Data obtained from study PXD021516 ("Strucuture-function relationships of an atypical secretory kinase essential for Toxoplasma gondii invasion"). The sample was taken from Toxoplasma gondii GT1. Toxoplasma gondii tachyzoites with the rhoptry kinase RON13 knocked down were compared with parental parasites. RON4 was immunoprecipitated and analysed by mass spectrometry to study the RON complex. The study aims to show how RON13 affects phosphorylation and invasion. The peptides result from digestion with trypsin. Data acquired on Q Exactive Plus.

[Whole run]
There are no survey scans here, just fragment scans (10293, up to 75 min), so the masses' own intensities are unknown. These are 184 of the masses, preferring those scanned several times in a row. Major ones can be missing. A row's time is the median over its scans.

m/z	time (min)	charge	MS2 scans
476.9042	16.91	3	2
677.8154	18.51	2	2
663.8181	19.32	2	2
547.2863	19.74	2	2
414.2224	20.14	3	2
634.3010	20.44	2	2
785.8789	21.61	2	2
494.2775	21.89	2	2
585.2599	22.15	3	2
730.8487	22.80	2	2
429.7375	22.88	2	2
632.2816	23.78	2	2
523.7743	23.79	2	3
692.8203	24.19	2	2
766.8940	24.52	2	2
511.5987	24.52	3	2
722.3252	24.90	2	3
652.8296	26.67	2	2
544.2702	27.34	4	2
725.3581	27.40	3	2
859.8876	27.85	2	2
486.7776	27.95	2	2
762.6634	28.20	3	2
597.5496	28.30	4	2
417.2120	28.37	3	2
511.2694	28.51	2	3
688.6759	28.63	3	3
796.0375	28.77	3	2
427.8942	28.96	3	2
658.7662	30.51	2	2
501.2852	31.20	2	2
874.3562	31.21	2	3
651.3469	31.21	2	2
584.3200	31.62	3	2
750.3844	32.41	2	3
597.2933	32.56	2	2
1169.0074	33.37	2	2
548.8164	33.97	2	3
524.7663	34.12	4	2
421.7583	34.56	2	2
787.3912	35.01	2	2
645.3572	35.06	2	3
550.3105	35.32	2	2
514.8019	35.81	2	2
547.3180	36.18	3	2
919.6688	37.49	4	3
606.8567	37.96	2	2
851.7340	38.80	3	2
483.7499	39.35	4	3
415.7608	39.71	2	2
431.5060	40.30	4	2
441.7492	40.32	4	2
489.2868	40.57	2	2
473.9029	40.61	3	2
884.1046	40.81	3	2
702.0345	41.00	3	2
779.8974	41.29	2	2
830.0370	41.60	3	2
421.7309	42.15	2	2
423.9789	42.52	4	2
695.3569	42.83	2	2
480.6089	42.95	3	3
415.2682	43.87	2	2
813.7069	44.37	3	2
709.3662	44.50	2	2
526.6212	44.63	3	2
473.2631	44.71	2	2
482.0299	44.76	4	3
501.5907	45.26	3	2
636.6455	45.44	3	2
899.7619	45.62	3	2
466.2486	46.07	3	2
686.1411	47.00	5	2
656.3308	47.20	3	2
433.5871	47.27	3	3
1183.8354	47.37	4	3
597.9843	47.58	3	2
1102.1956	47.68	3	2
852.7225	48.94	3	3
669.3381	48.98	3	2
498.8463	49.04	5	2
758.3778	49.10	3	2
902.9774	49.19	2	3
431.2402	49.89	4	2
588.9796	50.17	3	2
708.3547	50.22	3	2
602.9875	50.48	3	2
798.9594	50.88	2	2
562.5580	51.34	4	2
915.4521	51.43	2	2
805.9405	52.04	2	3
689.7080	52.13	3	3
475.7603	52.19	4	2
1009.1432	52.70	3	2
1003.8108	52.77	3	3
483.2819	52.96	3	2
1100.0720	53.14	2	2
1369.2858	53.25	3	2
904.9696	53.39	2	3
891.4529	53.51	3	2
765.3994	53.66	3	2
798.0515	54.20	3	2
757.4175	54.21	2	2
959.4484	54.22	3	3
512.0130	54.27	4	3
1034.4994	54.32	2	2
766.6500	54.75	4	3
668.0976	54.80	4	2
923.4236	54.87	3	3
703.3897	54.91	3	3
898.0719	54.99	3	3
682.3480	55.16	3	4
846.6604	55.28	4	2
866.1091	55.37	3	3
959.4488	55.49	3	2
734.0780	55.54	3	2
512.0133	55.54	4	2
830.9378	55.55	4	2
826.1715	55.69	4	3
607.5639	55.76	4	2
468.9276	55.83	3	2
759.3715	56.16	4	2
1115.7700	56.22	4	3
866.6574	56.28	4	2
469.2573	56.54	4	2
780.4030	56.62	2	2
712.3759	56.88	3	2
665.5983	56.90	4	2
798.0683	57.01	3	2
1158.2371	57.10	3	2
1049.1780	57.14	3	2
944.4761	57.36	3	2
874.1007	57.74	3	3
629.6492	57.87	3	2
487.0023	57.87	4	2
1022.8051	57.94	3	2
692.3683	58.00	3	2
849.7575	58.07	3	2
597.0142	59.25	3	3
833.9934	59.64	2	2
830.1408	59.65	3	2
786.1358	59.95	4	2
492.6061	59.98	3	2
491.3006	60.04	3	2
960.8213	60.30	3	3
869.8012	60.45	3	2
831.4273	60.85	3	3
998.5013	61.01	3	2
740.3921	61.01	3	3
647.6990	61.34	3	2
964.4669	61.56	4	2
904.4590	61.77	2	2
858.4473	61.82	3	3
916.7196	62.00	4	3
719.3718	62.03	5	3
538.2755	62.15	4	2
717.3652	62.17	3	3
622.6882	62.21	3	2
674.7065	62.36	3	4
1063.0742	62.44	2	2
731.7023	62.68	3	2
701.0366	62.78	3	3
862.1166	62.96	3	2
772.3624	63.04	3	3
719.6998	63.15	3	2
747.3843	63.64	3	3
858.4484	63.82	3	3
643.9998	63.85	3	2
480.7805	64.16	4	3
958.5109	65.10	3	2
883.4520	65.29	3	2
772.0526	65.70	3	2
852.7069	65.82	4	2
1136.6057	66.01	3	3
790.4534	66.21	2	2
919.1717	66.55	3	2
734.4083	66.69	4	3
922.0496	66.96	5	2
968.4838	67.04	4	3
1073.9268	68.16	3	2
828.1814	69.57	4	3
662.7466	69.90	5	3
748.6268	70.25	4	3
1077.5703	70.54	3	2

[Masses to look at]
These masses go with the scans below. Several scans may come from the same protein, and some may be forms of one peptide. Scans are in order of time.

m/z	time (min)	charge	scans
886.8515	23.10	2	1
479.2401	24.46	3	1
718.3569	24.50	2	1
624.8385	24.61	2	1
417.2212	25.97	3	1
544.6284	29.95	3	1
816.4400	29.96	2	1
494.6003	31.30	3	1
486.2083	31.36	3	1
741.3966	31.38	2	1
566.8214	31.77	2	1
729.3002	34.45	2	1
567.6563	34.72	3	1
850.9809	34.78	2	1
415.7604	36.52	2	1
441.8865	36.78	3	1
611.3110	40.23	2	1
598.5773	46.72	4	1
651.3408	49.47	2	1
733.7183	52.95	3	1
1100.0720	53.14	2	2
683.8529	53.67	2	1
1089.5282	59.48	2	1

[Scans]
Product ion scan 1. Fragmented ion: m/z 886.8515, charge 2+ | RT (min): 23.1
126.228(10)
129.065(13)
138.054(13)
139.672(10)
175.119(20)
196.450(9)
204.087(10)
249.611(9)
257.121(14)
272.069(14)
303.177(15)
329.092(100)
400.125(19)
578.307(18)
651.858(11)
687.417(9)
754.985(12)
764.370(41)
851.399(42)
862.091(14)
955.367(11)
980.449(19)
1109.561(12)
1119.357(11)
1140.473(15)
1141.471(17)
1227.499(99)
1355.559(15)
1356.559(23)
Potential peptides:
- EC[Carbamidomethyl]GAQSC[Carbamidomethyl]ESGEFQQR [near certain, 99%]
Labelled peaks:
329.092,b3-H2O
1227.499,y10
851.399,y7
764.370,y6
1356.559,y11+i
175.119,y1
400.125,b4-H2O
980.449,y8
578.307,y4
1141.471,y9+i
1355.559,y11
303.177,y2
1140.473,y9
272.069,b2-H2O
129.065,GA internal

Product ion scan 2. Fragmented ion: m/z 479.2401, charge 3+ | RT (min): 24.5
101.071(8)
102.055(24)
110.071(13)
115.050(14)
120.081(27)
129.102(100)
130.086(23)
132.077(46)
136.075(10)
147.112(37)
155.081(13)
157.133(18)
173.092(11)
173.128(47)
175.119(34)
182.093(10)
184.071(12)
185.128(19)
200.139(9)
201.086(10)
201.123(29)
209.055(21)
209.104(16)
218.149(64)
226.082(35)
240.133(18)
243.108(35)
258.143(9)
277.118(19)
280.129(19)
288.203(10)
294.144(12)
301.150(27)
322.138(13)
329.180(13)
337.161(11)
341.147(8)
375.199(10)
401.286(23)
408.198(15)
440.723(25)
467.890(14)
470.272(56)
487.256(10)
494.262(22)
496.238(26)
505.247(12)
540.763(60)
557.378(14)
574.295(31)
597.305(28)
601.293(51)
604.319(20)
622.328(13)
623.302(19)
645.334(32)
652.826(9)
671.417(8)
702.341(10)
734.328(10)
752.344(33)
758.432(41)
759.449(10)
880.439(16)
Potential peptides:
- NQLAEKEEFEAK [near certain, 99%]
Labelled peaks:
129.102,y1-H2O
218.149,y2
540.763,y9(2+)
147.112,y1
226.082,b2-NH3
243.108,b2
752.344,y6
201.123,y2-NH3
597.305,y10(2+)
120.081,immonium F
496.238,y8-H2O(2+)
440.723,y7(2+)
102.055,immonium E
130.086,y1-NH3
494.262,y4
623.302,y5
880.439,y7
329.180,y3-H2O
505.247,y8(2+)
734.328,y6-H2O
200.139,y2-H2O
652.826,y11-NH3(2+)
101.071,immonium Q

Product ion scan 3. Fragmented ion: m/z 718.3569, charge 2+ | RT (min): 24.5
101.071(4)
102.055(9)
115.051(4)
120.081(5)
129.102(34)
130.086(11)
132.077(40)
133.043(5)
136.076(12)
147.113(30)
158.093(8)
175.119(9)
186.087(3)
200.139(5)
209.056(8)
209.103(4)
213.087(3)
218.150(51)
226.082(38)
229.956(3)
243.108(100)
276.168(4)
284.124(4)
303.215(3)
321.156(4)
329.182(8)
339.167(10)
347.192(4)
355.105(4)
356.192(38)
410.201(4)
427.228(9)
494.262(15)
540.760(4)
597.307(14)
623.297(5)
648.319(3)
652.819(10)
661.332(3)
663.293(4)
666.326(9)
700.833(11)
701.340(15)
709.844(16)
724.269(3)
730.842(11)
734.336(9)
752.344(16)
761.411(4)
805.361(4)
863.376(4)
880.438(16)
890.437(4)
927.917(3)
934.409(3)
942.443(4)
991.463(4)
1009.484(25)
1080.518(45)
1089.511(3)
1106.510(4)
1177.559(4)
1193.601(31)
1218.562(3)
Same neutral mass as scan 2, at another charge and at about the same time. Shared peaks include scan 2's y1, y2, y4, y5, y6, y7, y9(2+) and y10(2+).
Potential peptides:
- NQLAEKEEFEAK [near certain, 99%]
Labelled peaks:
243.108,b2
218.150,y2
1080.518,y9
226.082,b2-NH3
356.192,b3
129.102,y1-H2O
1193.601,y10
147.113,y1
1009.484,y8
880.438,y7
709.844,precursor-NH3(2+)
752.344,y6
494.262,y4
597.307,y10(2+)
130.086,y1-NH3
339.167,b3-NH3
652.819,y11-NH3(2+)
734.336,y6-H2O
427.228,b4
102.055,immonium E
329.182,y3-H2O
623.297,y5
120.081,immonium F
200.139,y2-H2O
347.192,y3
991.463,y8-H2O
540.760,y9(2+)
101.071,immonium Q
942.443,b8
410.201,b4-NH3
661.332,y11(2+)
1089.511,b9
1218.562,b10

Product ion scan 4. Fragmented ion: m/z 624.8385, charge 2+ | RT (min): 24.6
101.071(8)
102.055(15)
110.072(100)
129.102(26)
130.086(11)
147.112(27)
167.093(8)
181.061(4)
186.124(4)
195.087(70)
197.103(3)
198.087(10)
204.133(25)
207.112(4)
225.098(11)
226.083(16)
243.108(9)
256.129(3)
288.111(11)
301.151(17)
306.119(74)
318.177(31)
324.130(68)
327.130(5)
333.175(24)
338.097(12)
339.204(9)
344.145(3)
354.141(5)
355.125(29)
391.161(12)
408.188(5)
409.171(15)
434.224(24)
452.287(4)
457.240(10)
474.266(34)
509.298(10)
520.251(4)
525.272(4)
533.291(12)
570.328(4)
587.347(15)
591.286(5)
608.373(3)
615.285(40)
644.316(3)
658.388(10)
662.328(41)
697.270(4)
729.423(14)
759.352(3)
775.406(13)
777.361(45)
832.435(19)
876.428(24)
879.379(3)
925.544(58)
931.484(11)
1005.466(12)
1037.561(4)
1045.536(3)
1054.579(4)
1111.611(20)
Potential peptides:
- HGEPVAAIGVNGK [near certain, 99%]
Labelled peaks:
110.072,immonium H
306.119,b3-H2O
195.087,b2
324.130,b3
925.544,y10
662.328,b7
474.266,y5
318.177,y3
147.112,y1
129.102,y1-H2O
204.133,y2
1111.611,y12
832.435,b9
301.151,y3-NH3
102.055,immonium E
587.347,y6
729.423,y8
775.406,b8
130.086,y1-NH3
931.484,b10
658.388,y7
457.240,y5-NH3
339.204,PVAA internal
167.093,a2
591.286,b6
520.251,b5
1054.579,y11
452.287,PVAAI internal
1037.561,y11-NH3
570.328,y6-NH3
186.124,y2-H2O
644.316,b7-H2O
1045.536,b11
Probably mixed in: QNEVDEVTGEK, 2+, precursor 624.29. Ions: b2 243.108, y3 333.175, y4 434.224, y5 533.291, y7 777.361, y8 876.428, y9 1005.466

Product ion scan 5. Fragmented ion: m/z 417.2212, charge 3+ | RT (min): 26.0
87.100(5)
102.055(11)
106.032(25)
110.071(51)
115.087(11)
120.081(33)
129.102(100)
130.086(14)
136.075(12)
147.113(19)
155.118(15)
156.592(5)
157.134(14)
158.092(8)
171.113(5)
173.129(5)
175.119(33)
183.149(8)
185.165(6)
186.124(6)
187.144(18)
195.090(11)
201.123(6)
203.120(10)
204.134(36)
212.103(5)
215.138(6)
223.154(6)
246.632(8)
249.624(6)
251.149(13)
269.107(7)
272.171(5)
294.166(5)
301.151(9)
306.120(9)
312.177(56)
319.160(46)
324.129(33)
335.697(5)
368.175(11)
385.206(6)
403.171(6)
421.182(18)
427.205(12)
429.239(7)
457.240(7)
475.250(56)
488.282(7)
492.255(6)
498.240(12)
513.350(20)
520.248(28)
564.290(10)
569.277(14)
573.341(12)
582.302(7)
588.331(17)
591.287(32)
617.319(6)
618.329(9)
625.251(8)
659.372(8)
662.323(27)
Relative to scan 4, the neutral mass is about 0.98 Da heavier. Shared peaks include that scan's b2, b3, b5, b6, b7, y1 and y2. Moved by the same mass: scan 4's y3 to 319.160, y5 to 475.250, y6 to 588.331, y7 to 659.372.
Potential peptides:
- HGEPVAAIGVN[Deamidated]GK [near certain, 99%]
Labelled peaks:
129.102,y1-H2O
475.250,y5
110.071,immonium H
319.160,y3
204.134,y2
324.129,b3
591.287,b6
520.248,b5
662.323,b7
147.113,y1
421.182,b4
588.331,y6
130.086,y1-NH3
195.090,b2
102.055,immonium E
306.120,b3-H2O
301.151,y3-H2O
659.372,y7
186.124,y2-H2O
403.171,b4-H2O
492.255,a5
385.206,IGVN[Deamidated] internal
171.113,VA internal

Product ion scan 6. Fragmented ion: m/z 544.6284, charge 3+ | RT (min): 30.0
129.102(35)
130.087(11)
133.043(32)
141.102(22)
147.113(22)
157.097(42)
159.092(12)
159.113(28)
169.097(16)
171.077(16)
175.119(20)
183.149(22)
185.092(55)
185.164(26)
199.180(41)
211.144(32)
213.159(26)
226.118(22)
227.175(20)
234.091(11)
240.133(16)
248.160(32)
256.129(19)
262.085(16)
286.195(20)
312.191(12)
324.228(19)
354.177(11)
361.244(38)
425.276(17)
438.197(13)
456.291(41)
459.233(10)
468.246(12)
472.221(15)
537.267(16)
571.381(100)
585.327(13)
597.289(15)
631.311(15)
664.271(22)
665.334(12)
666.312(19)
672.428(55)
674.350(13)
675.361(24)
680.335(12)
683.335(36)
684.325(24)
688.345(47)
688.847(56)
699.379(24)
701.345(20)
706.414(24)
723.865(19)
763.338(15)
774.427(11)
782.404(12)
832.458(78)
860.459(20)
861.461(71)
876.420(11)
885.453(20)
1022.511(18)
Potential peptides:
- QKEVESVC[Carbamidomethyl]TPIITK [near certain, 99%]
Labelled peaks:
571.381,y5
832.458,y7
672.428,y6
185.092,b3-NH3(2+)
361.244,y3
683.335,b6-H2O
129.102,y1-H2O
248.160,y2
133.043,immonium C(cam)
684.325,b6-NH3
147.113,y1
286.195,y5(2+)
701.345,b6
324.228,PII internal
425.276,TPII internal
240.133,b2-NH3
472.221,C[Carbamidomethyl]TPI internal
597.289,b5-NH3
312.191,TPI internal
782.404,b7-H2O
468.246,b4-NH3
130.087,y1-NH3

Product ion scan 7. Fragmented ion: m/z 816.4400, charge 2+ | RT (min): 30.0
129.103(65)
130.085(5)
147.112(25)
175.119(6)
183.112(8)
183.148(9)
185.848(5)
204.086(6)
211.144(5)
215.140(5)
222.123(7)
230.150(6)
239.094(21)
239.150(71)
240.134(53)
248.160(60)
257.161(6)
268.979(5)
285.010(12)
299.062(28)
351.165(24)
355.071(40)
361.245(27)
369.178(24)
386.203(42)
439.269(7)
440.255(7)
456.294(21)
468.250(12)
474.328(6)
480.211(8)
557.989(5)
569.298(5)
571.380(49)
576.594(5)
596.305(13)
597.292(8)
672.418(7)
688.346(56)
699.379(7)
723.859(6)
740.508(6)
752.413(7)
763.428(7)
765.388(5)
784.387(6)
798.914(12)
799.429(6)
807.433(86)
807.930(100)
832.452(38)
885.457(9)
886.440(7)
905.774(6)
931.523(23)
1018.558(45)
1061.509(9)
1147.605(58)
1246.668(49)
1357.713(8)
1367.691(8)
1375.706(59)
Same neutral mass as scan 6, at another charge and at about the same time. Recurring here: scan 6's y1, y2, y3, y5, y6 and y7.
Potential peptides:
- QKEVESVC[Carbamidomethyl]TPIITK [near certain, 99%]
Labelled peaks:
807.930,precursor-NH3(2+)
807.433,precursor-H2O(2+)
239.150,b2-H2O
129.103,y1-H2O
248.160,y2
1375.706,y12
1147.605,y10
240.134,b2-NH3
571.380,y5
1246.668,y11
1018.558,y9
386.203,b3
832.452,y7
361.245,y3
147.112,y1
369.178,b3-NH3
931.523,y8
596.305,b5-H2O
468.250,b4-NH3
1061.509,b9
183.148,PI-CO internal
1367.691,b12-NH3
597.292,b5-NH3
1357.713,y12-H2O
752.413,y13(2+)
672.418,y6
230.150,y2-H2O
474.328,y4
257.161,b2
211.144,PI internal
130.085,y1-NH3
215.140,IT internal

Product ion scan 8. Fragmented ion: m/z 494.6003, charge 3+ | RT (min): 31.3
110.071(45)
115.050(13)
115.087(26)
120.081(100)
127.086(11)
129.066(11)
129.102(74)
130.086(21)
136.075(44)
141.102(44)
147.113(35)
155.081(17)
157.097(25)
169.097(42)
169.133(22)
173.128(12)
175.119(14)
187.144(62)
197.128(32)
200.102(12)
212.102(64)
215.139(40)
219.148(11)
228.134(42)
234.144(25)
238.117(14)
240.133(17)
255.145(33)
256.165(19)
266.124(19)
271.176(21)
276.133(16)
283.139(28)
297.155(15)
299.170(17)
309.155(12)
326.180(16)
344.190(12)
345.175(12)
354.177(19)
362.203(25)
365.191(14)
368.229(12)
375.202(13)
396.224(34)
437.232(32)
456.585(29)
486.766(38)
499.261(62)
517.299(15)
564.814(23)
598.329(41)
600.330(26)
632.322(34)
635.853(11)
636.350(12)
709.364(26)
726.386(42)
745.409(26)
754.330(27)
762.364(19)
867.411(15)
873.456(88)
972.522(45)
Potential peptides:
- GGPAAGVVFQVHQSK [near certain, 99%]
Labelled peaks:
120.081,immonium F
873.456,y7
129.102,y1-H2O
212.102,b3
499.261,y4
110.071,immonium H
972.522,y8
141.102,PA-CO internal
726.386,y6
169.097,PA internal
228.134,QV internal
598.329,y5
486.766,y8(2+)
147.113,y1
396.224,PAAGV internal
255.145,a4
437.232,y7(2+)
456.585,y13(3+)
283.139,b4
709.364,y6-NH3
600.330,y11(2+)
157.097,GV internal
362.203,y3
234.144,y2
564.814,y10(2+)
130.086,y1-NH3
266.124,HQ internal
256.165,GVV internal
354.177,b5
155.081,GP internal
299.170,AAGV internal
240.133,PAA internal
276.133,FQ internal
326.180,a5
297.155,GPAA internal
365.191,QVH internal
375.202,VFQ internal
115.050,b2
345.175,y3-NH3
636.350,y12(2+)+i
200.102,AAG internal
344.190,y3-H2O
127.086,GP-CO internal
129.066,AG internal
635.853,y12(2+)

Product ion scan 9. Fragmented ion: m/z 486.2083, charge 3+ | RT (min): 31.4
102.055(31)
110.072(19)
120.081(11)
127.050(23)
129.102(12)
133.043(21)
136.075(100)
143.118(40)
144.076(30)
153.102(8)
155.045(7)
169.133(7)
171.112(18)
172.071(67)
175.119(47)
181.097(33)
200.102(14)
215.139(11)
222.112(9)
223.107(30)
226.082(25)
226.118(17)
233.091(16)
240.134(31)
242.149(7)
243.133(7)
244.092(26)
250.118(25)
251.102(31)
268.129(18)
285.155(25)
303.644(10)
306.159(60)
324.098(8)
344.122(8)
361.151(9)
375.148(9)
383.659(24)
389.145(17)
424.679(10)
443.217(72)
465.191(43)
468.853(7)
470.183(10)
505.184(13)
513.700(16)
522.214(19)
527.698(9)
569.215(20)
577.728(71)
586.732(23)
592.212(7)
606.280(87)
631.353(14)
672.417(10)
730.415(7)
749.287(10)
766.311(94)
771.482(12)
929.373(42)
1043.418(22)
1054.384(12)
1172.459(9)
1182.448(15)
Potential peptides:
- NGLENYC[Carbamidomethyl]YHMR [near certain, 99%]
Labelled peaks:
136.075,immonium Y
766.311,y5
606.280,y4
443.217,y3
577.728,y8-H2O(2+)
172.071,b2
306.159,y2
175.119,y1
465.191,y6(2+)
929.373,y6
143.118,GL-CO internal
102.055,immonium E
144.076,a2
244.092,EN internal
285.155,b3
226.082,EN-H2O internal
383.659,y5(2+)
586.732,y8(2+)
1043.418,y7
133.043,immonium C(cam)
110.072,immonium H
522.214,y7(2+)
268.129,b3-NH3
171.112,GL internal
513.700,y7-NH3(2+)
215.139,LE-CO internal
749.287,y5-NH3
303.644,y4(2+)
1172.459,y8
375.148,y5-NH3(2+)
222.112,y3(2+)
324.098,YC[Carbamidomethyl] internal
243.133,LE internal
155.045,b2-NH3

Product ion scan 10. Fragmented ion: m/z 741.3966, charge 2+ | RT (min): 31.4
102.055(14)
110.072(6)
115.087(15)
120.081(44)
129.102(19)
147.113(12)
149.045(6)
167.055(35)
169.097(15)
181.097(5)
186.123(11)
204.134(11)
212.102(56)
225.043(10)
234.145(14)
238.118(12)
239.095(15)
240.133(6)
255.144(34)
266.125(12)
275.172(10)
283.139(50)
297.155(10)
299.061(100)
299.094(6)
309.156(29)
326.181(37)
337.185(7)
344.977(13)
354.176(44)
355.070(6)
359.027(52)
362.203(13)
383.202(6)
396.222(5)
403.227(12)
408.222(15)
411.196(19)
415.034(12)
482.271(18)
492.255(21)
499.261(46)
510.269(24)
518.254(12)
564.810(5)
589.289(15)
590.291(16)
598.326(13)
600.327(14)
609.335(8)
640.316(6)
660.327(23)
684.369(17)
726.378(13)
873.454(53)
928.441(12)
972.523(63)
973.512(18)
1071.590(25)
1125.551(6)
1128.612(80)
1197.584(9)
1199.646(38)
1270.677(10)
The same neutral mass as scan 8, in a different charge state and at about the same time. Shared peaks include that scan's y3, y4, y5, y6, y7, y8, y10(2+) and y11(2+).
Potential peptides:
- GGPAAGVVFQVHQSK [near certain, 99%]
Labelled peaks:
1128.612,y10
972.523,y8
212.102,b3
873.454,y7
283.139,b4
499.261,y4
354.176,b5
120.081,immonium F
1199.646,y11
326.181,a5
255.144,a4
1071.590,y9
510.269,b7
492.255,b7-H2O
129.102,y1-H2O
411.196,b6
482.271,a7
684.369,y13(2+)
169.097,PA internal
600.327,y11(2+)
234.145,y2
598.326,y5
726.378,y6
362.203,y3
147.113,y1
266.125,HQ internal
297.155,GPAA internal
1270.677,y12
609.335,b8
383.202,a6
110.072,immonium H
240.133,PAA internal
396.222,PAAGV internal
564.810,y10(2+)

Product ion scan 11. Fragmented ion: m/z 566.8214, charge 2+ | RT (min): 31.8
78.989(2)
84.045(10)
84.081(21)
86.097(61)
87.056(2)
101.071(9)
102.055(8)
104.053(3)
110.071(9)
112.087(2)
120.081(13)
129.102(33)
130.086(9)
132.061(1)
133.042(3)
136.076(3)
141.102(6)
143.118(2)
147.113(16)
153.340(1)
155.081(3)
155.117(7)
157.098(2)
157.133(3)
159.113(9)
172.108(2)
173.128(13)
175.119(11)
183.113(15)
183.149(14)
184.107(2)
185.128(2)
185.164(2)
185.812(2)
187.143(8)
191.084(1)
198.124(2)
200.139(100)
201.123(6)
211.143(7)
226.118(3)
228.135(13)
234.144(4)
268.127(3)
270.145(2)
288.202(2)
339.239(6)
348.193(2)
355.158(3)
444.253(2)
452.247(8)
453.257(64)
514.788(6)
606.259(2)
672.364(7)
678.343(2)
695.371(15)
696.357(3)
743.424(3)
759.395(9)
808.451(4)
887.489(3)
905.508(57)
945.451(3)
Potential peptides:
- NIPLKDFASK [near certain, 99%]
Labelled peaks:
200.139,a2
453.257,y8(2+)
86.097,immonium L/I
905.508,y8
129.102,y1-H2O
84.081,immonium K-NH3
147.113,y1
695.371,y6
183.149,IP-CO internal
228.135,b2
120.081,immonium F
130.086,y1-NH3
452.247,y4
211.143,IP internal
339.239,PLK internal
808.451,y7
234.144,y2
887.489,y8-H2O
444.253,y8-H2O(2+)
678.343,y6-NH3
348.193,y6(2+)
87.056,a1

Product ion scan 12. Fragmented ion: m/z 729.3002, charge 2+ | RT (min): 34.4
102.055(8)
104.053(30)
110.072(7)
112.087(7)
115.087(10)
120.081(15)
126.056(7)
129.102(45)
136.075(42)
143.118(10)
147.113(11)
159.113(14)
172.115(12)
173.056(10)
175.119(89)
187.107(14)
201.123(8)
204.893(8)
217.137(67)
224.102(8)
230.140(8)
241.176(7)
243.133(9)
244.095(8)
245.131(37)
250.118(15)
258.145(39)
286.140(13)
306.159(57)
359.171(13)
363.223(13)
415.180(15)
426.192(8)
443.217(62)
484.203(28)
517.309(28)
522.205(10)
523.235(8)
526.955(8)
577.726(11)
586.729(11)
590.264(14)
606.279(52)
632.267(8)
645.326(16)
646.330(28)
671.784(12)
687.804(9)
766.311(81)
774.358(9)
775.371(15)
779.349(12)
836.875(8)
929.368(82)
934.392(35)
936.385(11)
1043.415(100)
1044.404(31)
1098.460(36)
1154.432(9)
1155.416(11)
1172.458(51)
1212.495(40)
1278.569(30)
Against scan 9, this peptide measures about 0.98 Da heavier. Recurring here: scan 9's y3, y4, y5, y6, y7, y7(2+), y8 and y8(2+). Moved by the same mass: scan 9's b2 to 173.056, b3 to 286.140.
Potential peptides:
- N[Deamidated]GLENYC[Carbamidomethyl]YHMR [near certain, 99%]
Labelled peaks:
1043.415,y7
175.119,y1
929.368,y6
766.311,y5
443.217,y3
306.159,y2
606.279,y4
1172.458,y8
136.075,immonium Y
258.145,a3
104.053,immonium M
415.180,b4
286.140,b3
671.784,y10(2+)
577.726,y8-H2O(2+)
586.729,y8(2+)
173.056,b2
522.205,y7(2+)
1154.432,y8-H2O
243.133,LE internal
102.055,immonium E
426.192,y3-NH3
110.072,immonium H
112.087,immonium R-NH3

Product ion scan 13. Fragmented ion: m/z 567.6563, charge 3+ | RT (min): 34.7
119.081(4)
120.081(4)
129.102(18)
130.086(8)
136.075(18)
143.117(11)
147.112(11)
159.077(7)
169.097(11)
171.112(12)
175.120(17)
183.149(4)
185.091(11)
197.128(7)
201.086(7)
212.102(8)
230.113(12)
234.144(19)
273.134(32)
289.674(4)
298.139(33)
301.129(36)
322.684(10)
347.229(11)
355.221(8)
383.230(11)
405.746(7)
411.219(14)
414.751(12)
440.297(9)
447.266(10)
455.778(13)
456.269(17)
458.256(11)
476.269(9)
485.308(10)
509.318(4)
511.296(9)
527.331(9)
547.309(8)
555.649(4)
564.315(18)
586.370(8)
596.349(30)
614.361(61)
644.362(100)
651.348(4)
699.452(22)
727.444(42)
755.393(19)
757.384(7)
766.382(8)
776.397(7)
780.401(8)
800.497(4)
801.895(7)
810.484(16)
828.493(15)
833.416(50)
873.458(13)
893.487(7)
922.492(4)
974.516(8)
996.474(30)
Potential peptides:
- RVALSSLTTQPAEISK [near certain, 99%]
Labelled peaks:
644.362,y6
614.361,b6
727.444,b7
298.139,PAE internal
596.349,b6-H2O
699.452,a7
234.144,y2
755.393,y7-NH3
129.102,y1-H2O
456.269,b9-H2O(2+)
810.484,b8-H2O
828.493,b8
873.458,y8
414.751,b8(2+)
171.112,VA internal
230.113,TQ internal
347.229,y3
169.097,PA internal
458.256,y4-H2O
147.112,y1
143.117,VA-CO internal
322.684,y6(2+)
440.297,b4
527.331,b5
476.269,y4
212.102,TQ-H2O internal
974.516,y9
586.370,a6
547.309,y5
130.086,y1-NH3
355.221,b7-H2O(2+)
405.746,b8-H2O(2+)
201.086,AE internal
509.318,b5-H2O
120.081,b2-NH3(2+)
800.497,a8

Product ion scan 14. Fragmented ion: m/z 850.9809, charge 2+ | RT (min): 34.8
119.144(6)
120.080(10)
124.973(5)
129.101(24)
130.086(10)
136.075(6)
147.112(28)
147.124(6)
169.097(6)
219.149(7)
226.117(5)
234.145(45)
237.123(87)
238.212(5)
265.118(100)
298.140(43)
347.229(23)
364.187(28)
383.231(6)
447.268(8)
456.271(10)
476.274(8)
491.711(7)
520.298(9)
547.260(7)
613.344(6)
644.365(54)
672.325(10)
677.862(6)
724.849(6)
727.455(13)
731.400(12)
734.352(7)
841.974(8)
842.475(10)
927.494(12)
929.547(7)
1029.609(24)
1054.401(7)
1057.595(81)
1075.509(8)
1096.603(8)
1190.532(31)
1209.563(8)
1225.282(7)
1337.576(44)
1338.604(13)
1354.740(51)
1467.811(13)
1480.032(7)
The same neutral mass as scan 13, at another charge and at about the same time. Shared peaks include scan 13's b7, y1, y2, y3, y4 and y6.
Potential peptides:
- RVALSSLTTQPAEISK [very likely, 90%]
Labelled peaks:
1057.595,b10
644.365,y6
1354.740,b13
234.145,y2
298.140,PAE internal
147.112,y1
129.101,y1-H2O
1029.609,a10
347.229,y3
727.455,b7
1467.811,b14
842.475,precursor-NH3(2+)
130.086,y1-NH3
456.271,b9-H2O(2+)
520.298,b10-H2O(2+)
841.974,precursor-H2O(2+)
476.274,y4
929.547,b9
169.097,PA internal
677.862,b13(2+)
613.344,b12(2+)
226.117,QP internal

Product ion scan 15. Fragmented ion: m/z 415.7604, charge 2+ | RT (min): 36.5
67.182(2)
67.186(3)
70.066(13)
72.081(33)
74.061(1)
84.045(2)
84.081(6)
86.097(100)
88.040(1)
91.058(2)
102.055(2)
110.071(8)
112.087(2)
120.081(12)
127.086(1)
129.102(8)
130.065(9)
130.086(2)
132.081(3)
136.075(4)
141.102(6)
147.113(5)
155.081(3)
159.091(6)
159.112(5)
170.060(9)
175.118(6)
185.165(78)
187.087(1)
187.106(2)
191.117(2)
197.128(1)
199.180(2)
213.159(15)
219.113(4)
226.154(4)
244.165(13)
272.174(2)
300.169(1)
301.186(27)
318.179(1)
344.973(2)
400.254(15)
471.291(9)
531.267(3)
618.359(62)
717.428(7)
Potential peptides:
- LVFAVGPK [near certain, 99%]
Labelled peaks:
86.097,immonium L/I
185.165,a2
618.359,y6
72.081,immonium V
301.186,y3
400.254,y4
213.159,b2
70.066,immonium P
244.165,y2
120.081,immonium F
471.291,y5
129.102,y1-H2O
717.428,y7
84.081,immonium K-NH3
147.113,y1
219.113,FA internal
226.154,y2-H2O
155.081,GP internal
191.117,FA-CO internal
130.086,y1-NH3
318.179,VFA internal
127.086,GP-CO internal

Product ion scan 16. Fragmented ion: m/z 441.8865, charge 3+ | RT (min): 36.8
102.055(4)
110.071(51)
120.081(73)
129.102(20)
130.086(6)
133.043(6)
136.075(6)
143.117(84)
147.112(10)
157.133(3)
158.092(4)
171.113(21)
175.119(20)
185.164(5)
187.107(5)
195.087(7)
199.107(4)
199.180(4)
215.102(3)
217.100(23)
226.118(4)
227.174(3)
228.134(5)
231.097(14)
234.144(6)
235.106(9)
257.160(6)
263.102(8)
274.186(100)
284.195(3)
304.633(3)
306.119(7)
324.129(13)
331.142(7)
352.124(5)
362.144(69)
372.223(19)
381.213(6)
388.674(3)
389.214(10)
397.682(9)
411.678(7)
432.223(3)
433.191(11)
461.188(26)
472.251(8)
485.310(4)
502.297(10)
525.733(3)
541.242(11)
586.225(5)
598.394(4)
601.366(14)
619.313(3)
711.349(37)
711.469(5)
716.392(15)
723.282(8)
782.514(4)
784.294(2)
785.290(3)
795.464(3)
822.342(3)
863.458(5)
Potential peptides:
- HGEHFDVLDVR [near certain, 99%]
Labelled peaks:
274.186,y2
120.081,immonium F
362.144,b6(2+)
110.071,immonium H
461.188,b4
175.119,y1
716.392,y6
601.366,y5
231.097,b4(2+)
324.129,b3
433.191,a4
502.297,y4
389.214,y3
235.106,FD-CO internal
723.282,b6
263.102,FD internal
306.119,b3-H2O
195.087,b2
411.678,b7(2+)
257.160,y2-NH3
187.107,DV-CO internal
863.458,y7
158.092,y1-NH3
102.055,immonium E
304.633,b5(2+)
215.102,DV internal
525.733,b9(2+)
Probably mixed in: VALLLPQK, 2+, precursor 441.29. Ions: y1 147.112, b2 171.113, b3 284.195, y3 372.223, y4 485.310, y5 598.394, y6 711.469, y7 782.514

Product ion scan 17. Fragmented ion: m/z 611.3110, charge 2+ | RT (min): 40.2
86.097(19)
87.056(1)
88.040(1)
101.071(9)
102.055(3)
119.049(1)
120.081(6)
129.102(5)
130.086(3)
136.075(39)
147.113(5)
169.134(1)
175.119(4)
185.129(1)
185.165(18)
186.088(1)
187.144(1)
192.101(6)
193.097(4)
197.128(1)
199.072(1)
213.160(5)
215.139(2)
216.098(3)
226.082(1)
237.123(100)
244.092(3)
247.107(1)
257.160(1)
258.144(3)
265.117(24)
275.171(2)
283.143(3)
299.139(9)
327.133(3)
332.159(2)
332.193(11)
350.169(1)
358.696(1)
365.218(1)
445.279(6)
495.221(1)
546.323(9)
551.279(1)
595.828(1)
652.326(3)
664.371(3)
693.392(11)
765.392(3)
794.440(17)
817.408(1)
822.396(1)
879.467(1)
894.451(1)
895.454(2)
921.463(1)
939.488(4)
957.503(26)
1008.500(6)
Potential peptides:
- TYYTFTLGQK [near certain, 99%]
Labelled peaks:
237.123,a2
136.075,immonium Y
957.503,y8
265.117,b2
86.097,immonium L/I
794.440,y7
693.392,y6
332.193,y3
299.139,YY-CO internal
101.071,immonium Q
546.323,y5
445.279,y4
120.081,immonium F
129.102,y1-H2O
147.113,y1
939.488,y8-H2O
130.086,y1-NH3
327.133,YY internal
258.144,y2-NH3
275.171,y2
215.139,TL internal
332.159,TFT-H2O internal
247.107,b2-H2O
257.160,y2-H2O
350.169,TFT internal
186.088,GQ internal
187.144,TL-CO internal
197.128,TL-H2O internal

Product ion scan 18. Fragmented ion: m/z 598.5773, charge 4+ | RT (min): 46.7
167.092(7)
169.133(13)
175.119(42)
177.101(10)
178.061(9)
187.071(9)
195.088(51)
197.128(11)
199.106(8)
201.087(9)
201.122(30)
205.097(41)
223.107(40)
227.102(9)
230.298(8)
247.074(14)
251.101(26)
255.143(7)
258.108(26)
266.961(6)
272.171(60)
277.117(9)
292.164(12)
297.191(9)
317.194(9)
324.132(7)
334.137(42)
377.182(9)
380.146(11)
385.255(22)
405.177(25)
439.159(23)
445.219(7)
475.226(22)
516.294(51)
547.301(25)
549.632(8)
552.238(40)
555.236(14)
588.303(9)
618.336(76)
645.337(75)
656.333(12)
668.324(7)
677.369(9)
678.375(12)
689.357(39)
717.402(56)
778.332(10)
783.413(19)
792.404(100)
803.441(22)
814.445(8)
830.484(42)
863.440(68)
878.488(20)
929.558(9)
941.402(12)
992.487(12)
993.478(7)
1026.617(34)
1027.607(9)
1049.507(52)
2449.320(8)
Potential peptides:
- GHEDLPEYKPAKPVLVAC[Carbamidomethyl]VLR [near certain, 99%]
Labelled peaks:
618.336,y5
717.402,y6
195.088,b2
175.119,y1
830.484,y7
552.238,b5
1026.617,y9
547.301,y4
439.159,b4
878.488,b16-H2O(2+)
941.402,b8
778.332,b7
929.558,y8
297.191,KPA internal
167.092,a2
324.132,b3

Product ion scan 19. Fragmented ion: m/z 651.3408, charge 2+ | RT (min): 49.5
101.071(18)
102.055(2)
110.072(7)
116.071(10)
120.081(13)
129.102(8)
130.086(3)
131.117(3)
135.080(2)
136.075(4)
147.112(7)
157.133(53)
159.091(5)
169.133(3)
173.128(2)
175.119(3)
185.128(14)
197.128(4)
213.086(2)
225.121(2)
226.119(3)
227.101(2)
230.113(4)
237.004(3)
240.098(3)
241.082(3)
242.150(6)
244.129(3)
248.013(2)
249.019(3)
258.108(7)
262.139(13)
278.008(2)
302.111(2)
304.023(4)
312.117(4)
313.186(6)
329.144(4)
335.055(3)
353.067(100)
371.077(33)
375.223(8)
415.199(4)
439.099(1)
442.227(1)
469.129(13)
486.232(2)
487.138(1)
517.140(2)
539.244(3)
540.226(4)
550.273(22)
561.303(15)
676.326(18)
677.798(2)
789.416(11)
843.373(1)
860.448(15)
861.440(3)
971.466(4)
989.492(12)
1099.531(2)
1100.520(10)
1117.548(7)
Potential peptides:
- AIQEALDWLDK [near certain, 99%]
Labelled peaks:
157.133,a2
550.273,y9-H2O(2+)
676.326,y5
101.071,immonium Q
860.448,y7
561.303,y4
185.128,b2
262.139,y2
989.492,y8
789.416,y6
1100.520,y9-NH3
375.223,y3
129.102,y1-H2O
1117.548,y9
258.108,QE internal
147.112,y1
242.150,IQ internal
313.186,b3
159.091,immonium W
329.144,QEA internal
230.113,QE-CO internal
415.199,LDW internal
130.086,y1-NH3
240.098,QE-H2O internal
244.129,y2-H2O
302.111,DW internal
102.055,immonium E
486.232,ALDW internal
1099.531,y9-H2O
442.227,b4

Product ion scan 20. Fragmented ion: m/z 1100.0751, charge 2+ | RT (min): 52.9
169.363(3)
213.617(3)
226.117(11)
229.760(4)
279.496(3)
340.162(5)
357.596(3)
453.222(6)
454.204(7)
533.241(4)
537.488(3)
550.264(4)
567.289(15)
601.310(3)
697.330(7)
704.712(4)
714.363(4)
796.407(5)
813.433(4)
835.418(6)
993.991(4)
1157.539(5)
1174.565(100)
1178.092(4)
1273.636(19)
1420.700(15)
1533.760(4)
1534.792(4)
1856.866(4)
Potential peptides:
- LVPQNNLFVPNGAPVGEMFR [very likely, 90%]
Labelled peaks:
1174.565,y11
1273.636,y12
1420.700,y13
567.289,PQNNL internal
226.117,PQ internal
454.204,PQNN internal
453.222,y3
835.418,y7
1157.539,y11-NH3
340.162,PQN internal
1533.760,y14
993.991,y18(2+)

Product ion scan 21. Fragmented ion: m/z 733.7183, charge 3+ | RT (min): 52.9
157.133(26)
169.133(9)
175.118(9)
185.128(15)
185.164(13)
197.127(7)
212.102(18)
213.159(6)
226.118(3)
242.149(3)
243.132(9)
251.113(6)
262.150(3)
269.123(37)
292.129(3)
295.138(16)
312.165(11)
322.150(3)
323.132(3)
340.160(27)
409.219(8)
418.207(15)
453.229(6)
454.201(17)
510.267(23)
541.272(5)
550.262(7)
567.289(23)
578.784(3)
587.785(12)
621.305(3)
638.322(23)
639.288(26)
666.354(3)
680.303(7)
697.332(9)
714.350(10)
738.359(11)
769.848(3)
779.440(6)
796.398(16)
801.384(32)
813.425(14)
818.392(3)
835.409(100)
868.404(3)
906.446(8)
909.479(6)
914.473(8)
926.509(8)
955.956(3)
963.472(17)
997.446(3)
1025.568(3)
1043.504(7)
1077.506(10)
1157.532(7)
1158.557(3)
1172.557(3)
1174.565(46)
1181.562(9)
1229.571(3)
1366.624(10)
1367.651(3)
The same neutral mass as scan 20, in a different charge state and at about the same time. The peaks in common include that scan's y3, y7 and y11.
Potential peptides:
- LVPQNNLFVPNGAPVGEMFR [near certain, 99%]
Labelled peaks:
835.409,y7
1174.565,y11
269.123,PNG internal
340.160,PQN internal
639.288,y5
567.289,PQNNL internal
212.102,PN internal
963.472,y9
454.201,PQNN internal
418.207,y7(2+)
185.164,a2
587.785,y11(2+)
738.359,y6
1077.506,y10
714.350,PQNNLF internal
175.118,y1
169.133,VP-CO internal
926.509,b8
906.446,y8
197.127,VP internal
1157.532,y11-NH3
453.229,y3
779.440,b7
909.479,b8-NH3
213.159,b2
226.118,PQ internal
578.784,y11-H2O(2+)
818.392,y7-NH3
666.354,b6
1025.568,b9

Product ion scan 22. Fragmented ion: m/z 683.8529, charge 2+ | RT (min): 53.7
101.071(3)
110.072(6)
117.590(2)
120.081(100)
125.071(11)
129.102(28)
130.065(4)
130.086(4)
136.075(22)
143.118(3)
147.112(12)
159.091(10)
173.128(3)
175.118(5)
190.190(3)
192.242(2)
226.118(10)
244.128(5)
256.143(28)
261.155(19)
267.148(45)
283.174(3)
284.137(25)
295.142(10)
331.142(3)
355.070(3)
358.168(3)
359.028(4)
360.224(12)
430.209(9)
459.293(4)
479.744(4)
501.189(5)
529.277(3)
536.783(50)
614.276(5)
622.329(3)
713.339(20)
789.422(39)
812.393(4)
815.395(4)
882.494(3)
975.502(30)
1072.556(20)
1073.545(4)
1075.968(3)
Potential peptides:
- FFPWGC[Carbamidomethyl]LVVNK [near certain, 99%]
Labelled peaks:
120.081,immonium F
536.783,y9(2+)
267.148,a2
789.422,y7
975.502,y8
129.102,y1-H2O
256.143,PW-CO internal
284.137,PW internal
1072.556,y9
713.339,PWGC[Carbamidomethyl]LV internal
261.155,y2
360.224,y3
147.112,y1
295.142,b2
159.091,immonium W
430.209,GC[Carbamidomethyl]LV internal
614.276,PWGC[Carbamidomethyl]L internal
244.128,y2-NH3
501.189,PWGC[Carbamidomethyl] internal
130.086,y1-NH3
479.744,y8-NH3(2+)
459.293,y4
331.142,GC[Carbamidomethyl]L internal

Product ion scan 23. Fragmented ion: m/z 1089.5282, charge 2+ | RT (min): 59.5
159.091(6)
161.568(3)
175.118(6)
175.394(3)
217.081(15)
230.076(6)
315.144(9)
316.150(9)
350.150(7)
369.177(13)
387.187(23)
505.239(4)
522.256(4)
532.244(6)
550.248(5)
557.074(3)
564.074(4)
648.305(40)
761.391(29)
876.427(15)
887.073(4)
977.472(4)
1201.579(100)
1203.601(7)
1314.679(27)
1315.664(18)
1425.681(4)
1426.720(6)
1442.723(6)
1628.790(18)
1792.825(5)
Potential peptides:
- SEVAYWQLPLDDLPFNDR [near certain, 99%]
Labelled peaks:
1201.579,y10
648.305,y5
761.391,y6
1314.679,y11
387.187,b4
1628.790,y13
876.427,y7
217.081,b2
369.177,b4-H2O
316.150,b3
315.144,WQ internal
350.150,YW internal
175.118,y1
532.244,b5-H2O
230.076,ND internal
1442.723,y12
159.091,immonium W
550.248,b5
1425.681,y12-NH3
977.472,b8
522.256,a5

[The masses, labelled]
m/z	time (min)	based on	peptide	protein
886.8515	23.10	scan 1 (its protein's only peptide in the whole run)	EC[Carbamidomethyl]GAQSC[Carbamidomethyl]ESGEFQQR	Protein phosphatase (S7W1Z8) (rests on one peptide)
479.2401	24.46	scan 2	NQLAEKEEFEAK	Heat shock protein HSP70 (A0A125YP12)
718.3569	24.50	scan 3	NQLAEKEEFEAK	Heat shock protein HSP70 (A0A125YP12)
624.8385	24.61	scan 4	HGEPVAAIGVNGK	Uncharacterized protein (S7UKF9)
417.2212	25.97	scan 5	HGEPVAAIGVN[Deamidated]GK	Uncharacterized protein (S7UKF9)
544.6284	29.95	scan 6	QKEVESVC[Carbamidomethyl]TPIITK	Heat shock protein HSP70 (A0A125YP12)
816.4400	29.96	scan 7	QKEVESVC[Carbamidomethyl]TPIITK	Heat shock protein HSP70 (A0A125YP12)
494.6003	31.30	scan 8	GGPAAGVVFQVHQSK	Uncharacterized protein (S7UKF9)
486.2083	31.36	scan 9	NGLENYC[Carbamidomethyl]YHMR	Heat shock protein HSP70 (A0A125YP12)
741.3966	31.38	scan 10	GGPAAGVVFQVHQSK	Uncharacterized protein (S7UKF9)
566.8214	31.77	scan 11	NIPLKDFASK	Uncharacterized protein (S7UKF9)
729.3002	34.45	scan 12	N[Deamidated]GLENYC[Carbamidomethyl]YHMR	Heat shock protein HSP70 (A0A125YP12)
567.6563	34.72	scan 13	RVALSSLTTQPAEISK	Uncharacterized protein (S7UKF9)
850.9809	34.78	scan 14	RVALSSLTTQPAEISK	Uncharacterized protein (S7UKF9)
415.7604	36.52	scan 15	LVFAVGPK	Uncharacterized protein (S7UKF9)
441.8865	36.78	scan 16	HGEHFDVLDVR	Uncharacterized protein (S7UKF9)
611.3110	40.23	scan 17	TYYTFTLGQK	Uncharacterized protein (S7UKF9)
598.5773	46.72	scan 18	GHEDLPEYKPAKPVLVAC[Carbamidomethyl]VLR	Uncharacterized protein (S7UKF9)
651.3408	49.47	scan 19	AIQEALDWLDK	Heat shock protein HSP70 (A0A125YP12)
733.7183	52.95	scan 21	LVPQNNLFVPNGAPVGEMFR	Uncharacterized protein (S7UKF9)
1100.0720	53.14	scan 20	LVPQNNLFVPNGAPVGEMFR	Uncharacterized protein (S7UKF9)
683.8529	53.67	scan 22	FFPWGC[Carbamidomethyl]LVVNK	Uncharacterized protein (S7UKF9)
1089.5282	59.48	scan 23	SEVAYWQLPLDDLPFNDR	Uncharacterized protein (S7UKF9)

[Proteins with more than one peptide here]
- Scans 2, 3, 6, 7, 9, 12 and 19: 4 peptides of Heat shock protein HSP70 (TGGT1_273760, A0A125YP12). These scans cover residues 542-552 and 575-611 of its 667 residues.
- Scans 4, 5, 8, 10, 11, 13, 14, 15, 16, 17, 18, 20, 21, 22 and 23: 11 peptides of Uncharacterized protein (TGGT1_221470, S7UKF9). These scans cover residues 13-27, 93-102, 108-125, 162-177, 215-222, 329-339, 388-408, 437-447, 477-489, 492-511 and 525-534 of its 552 residues.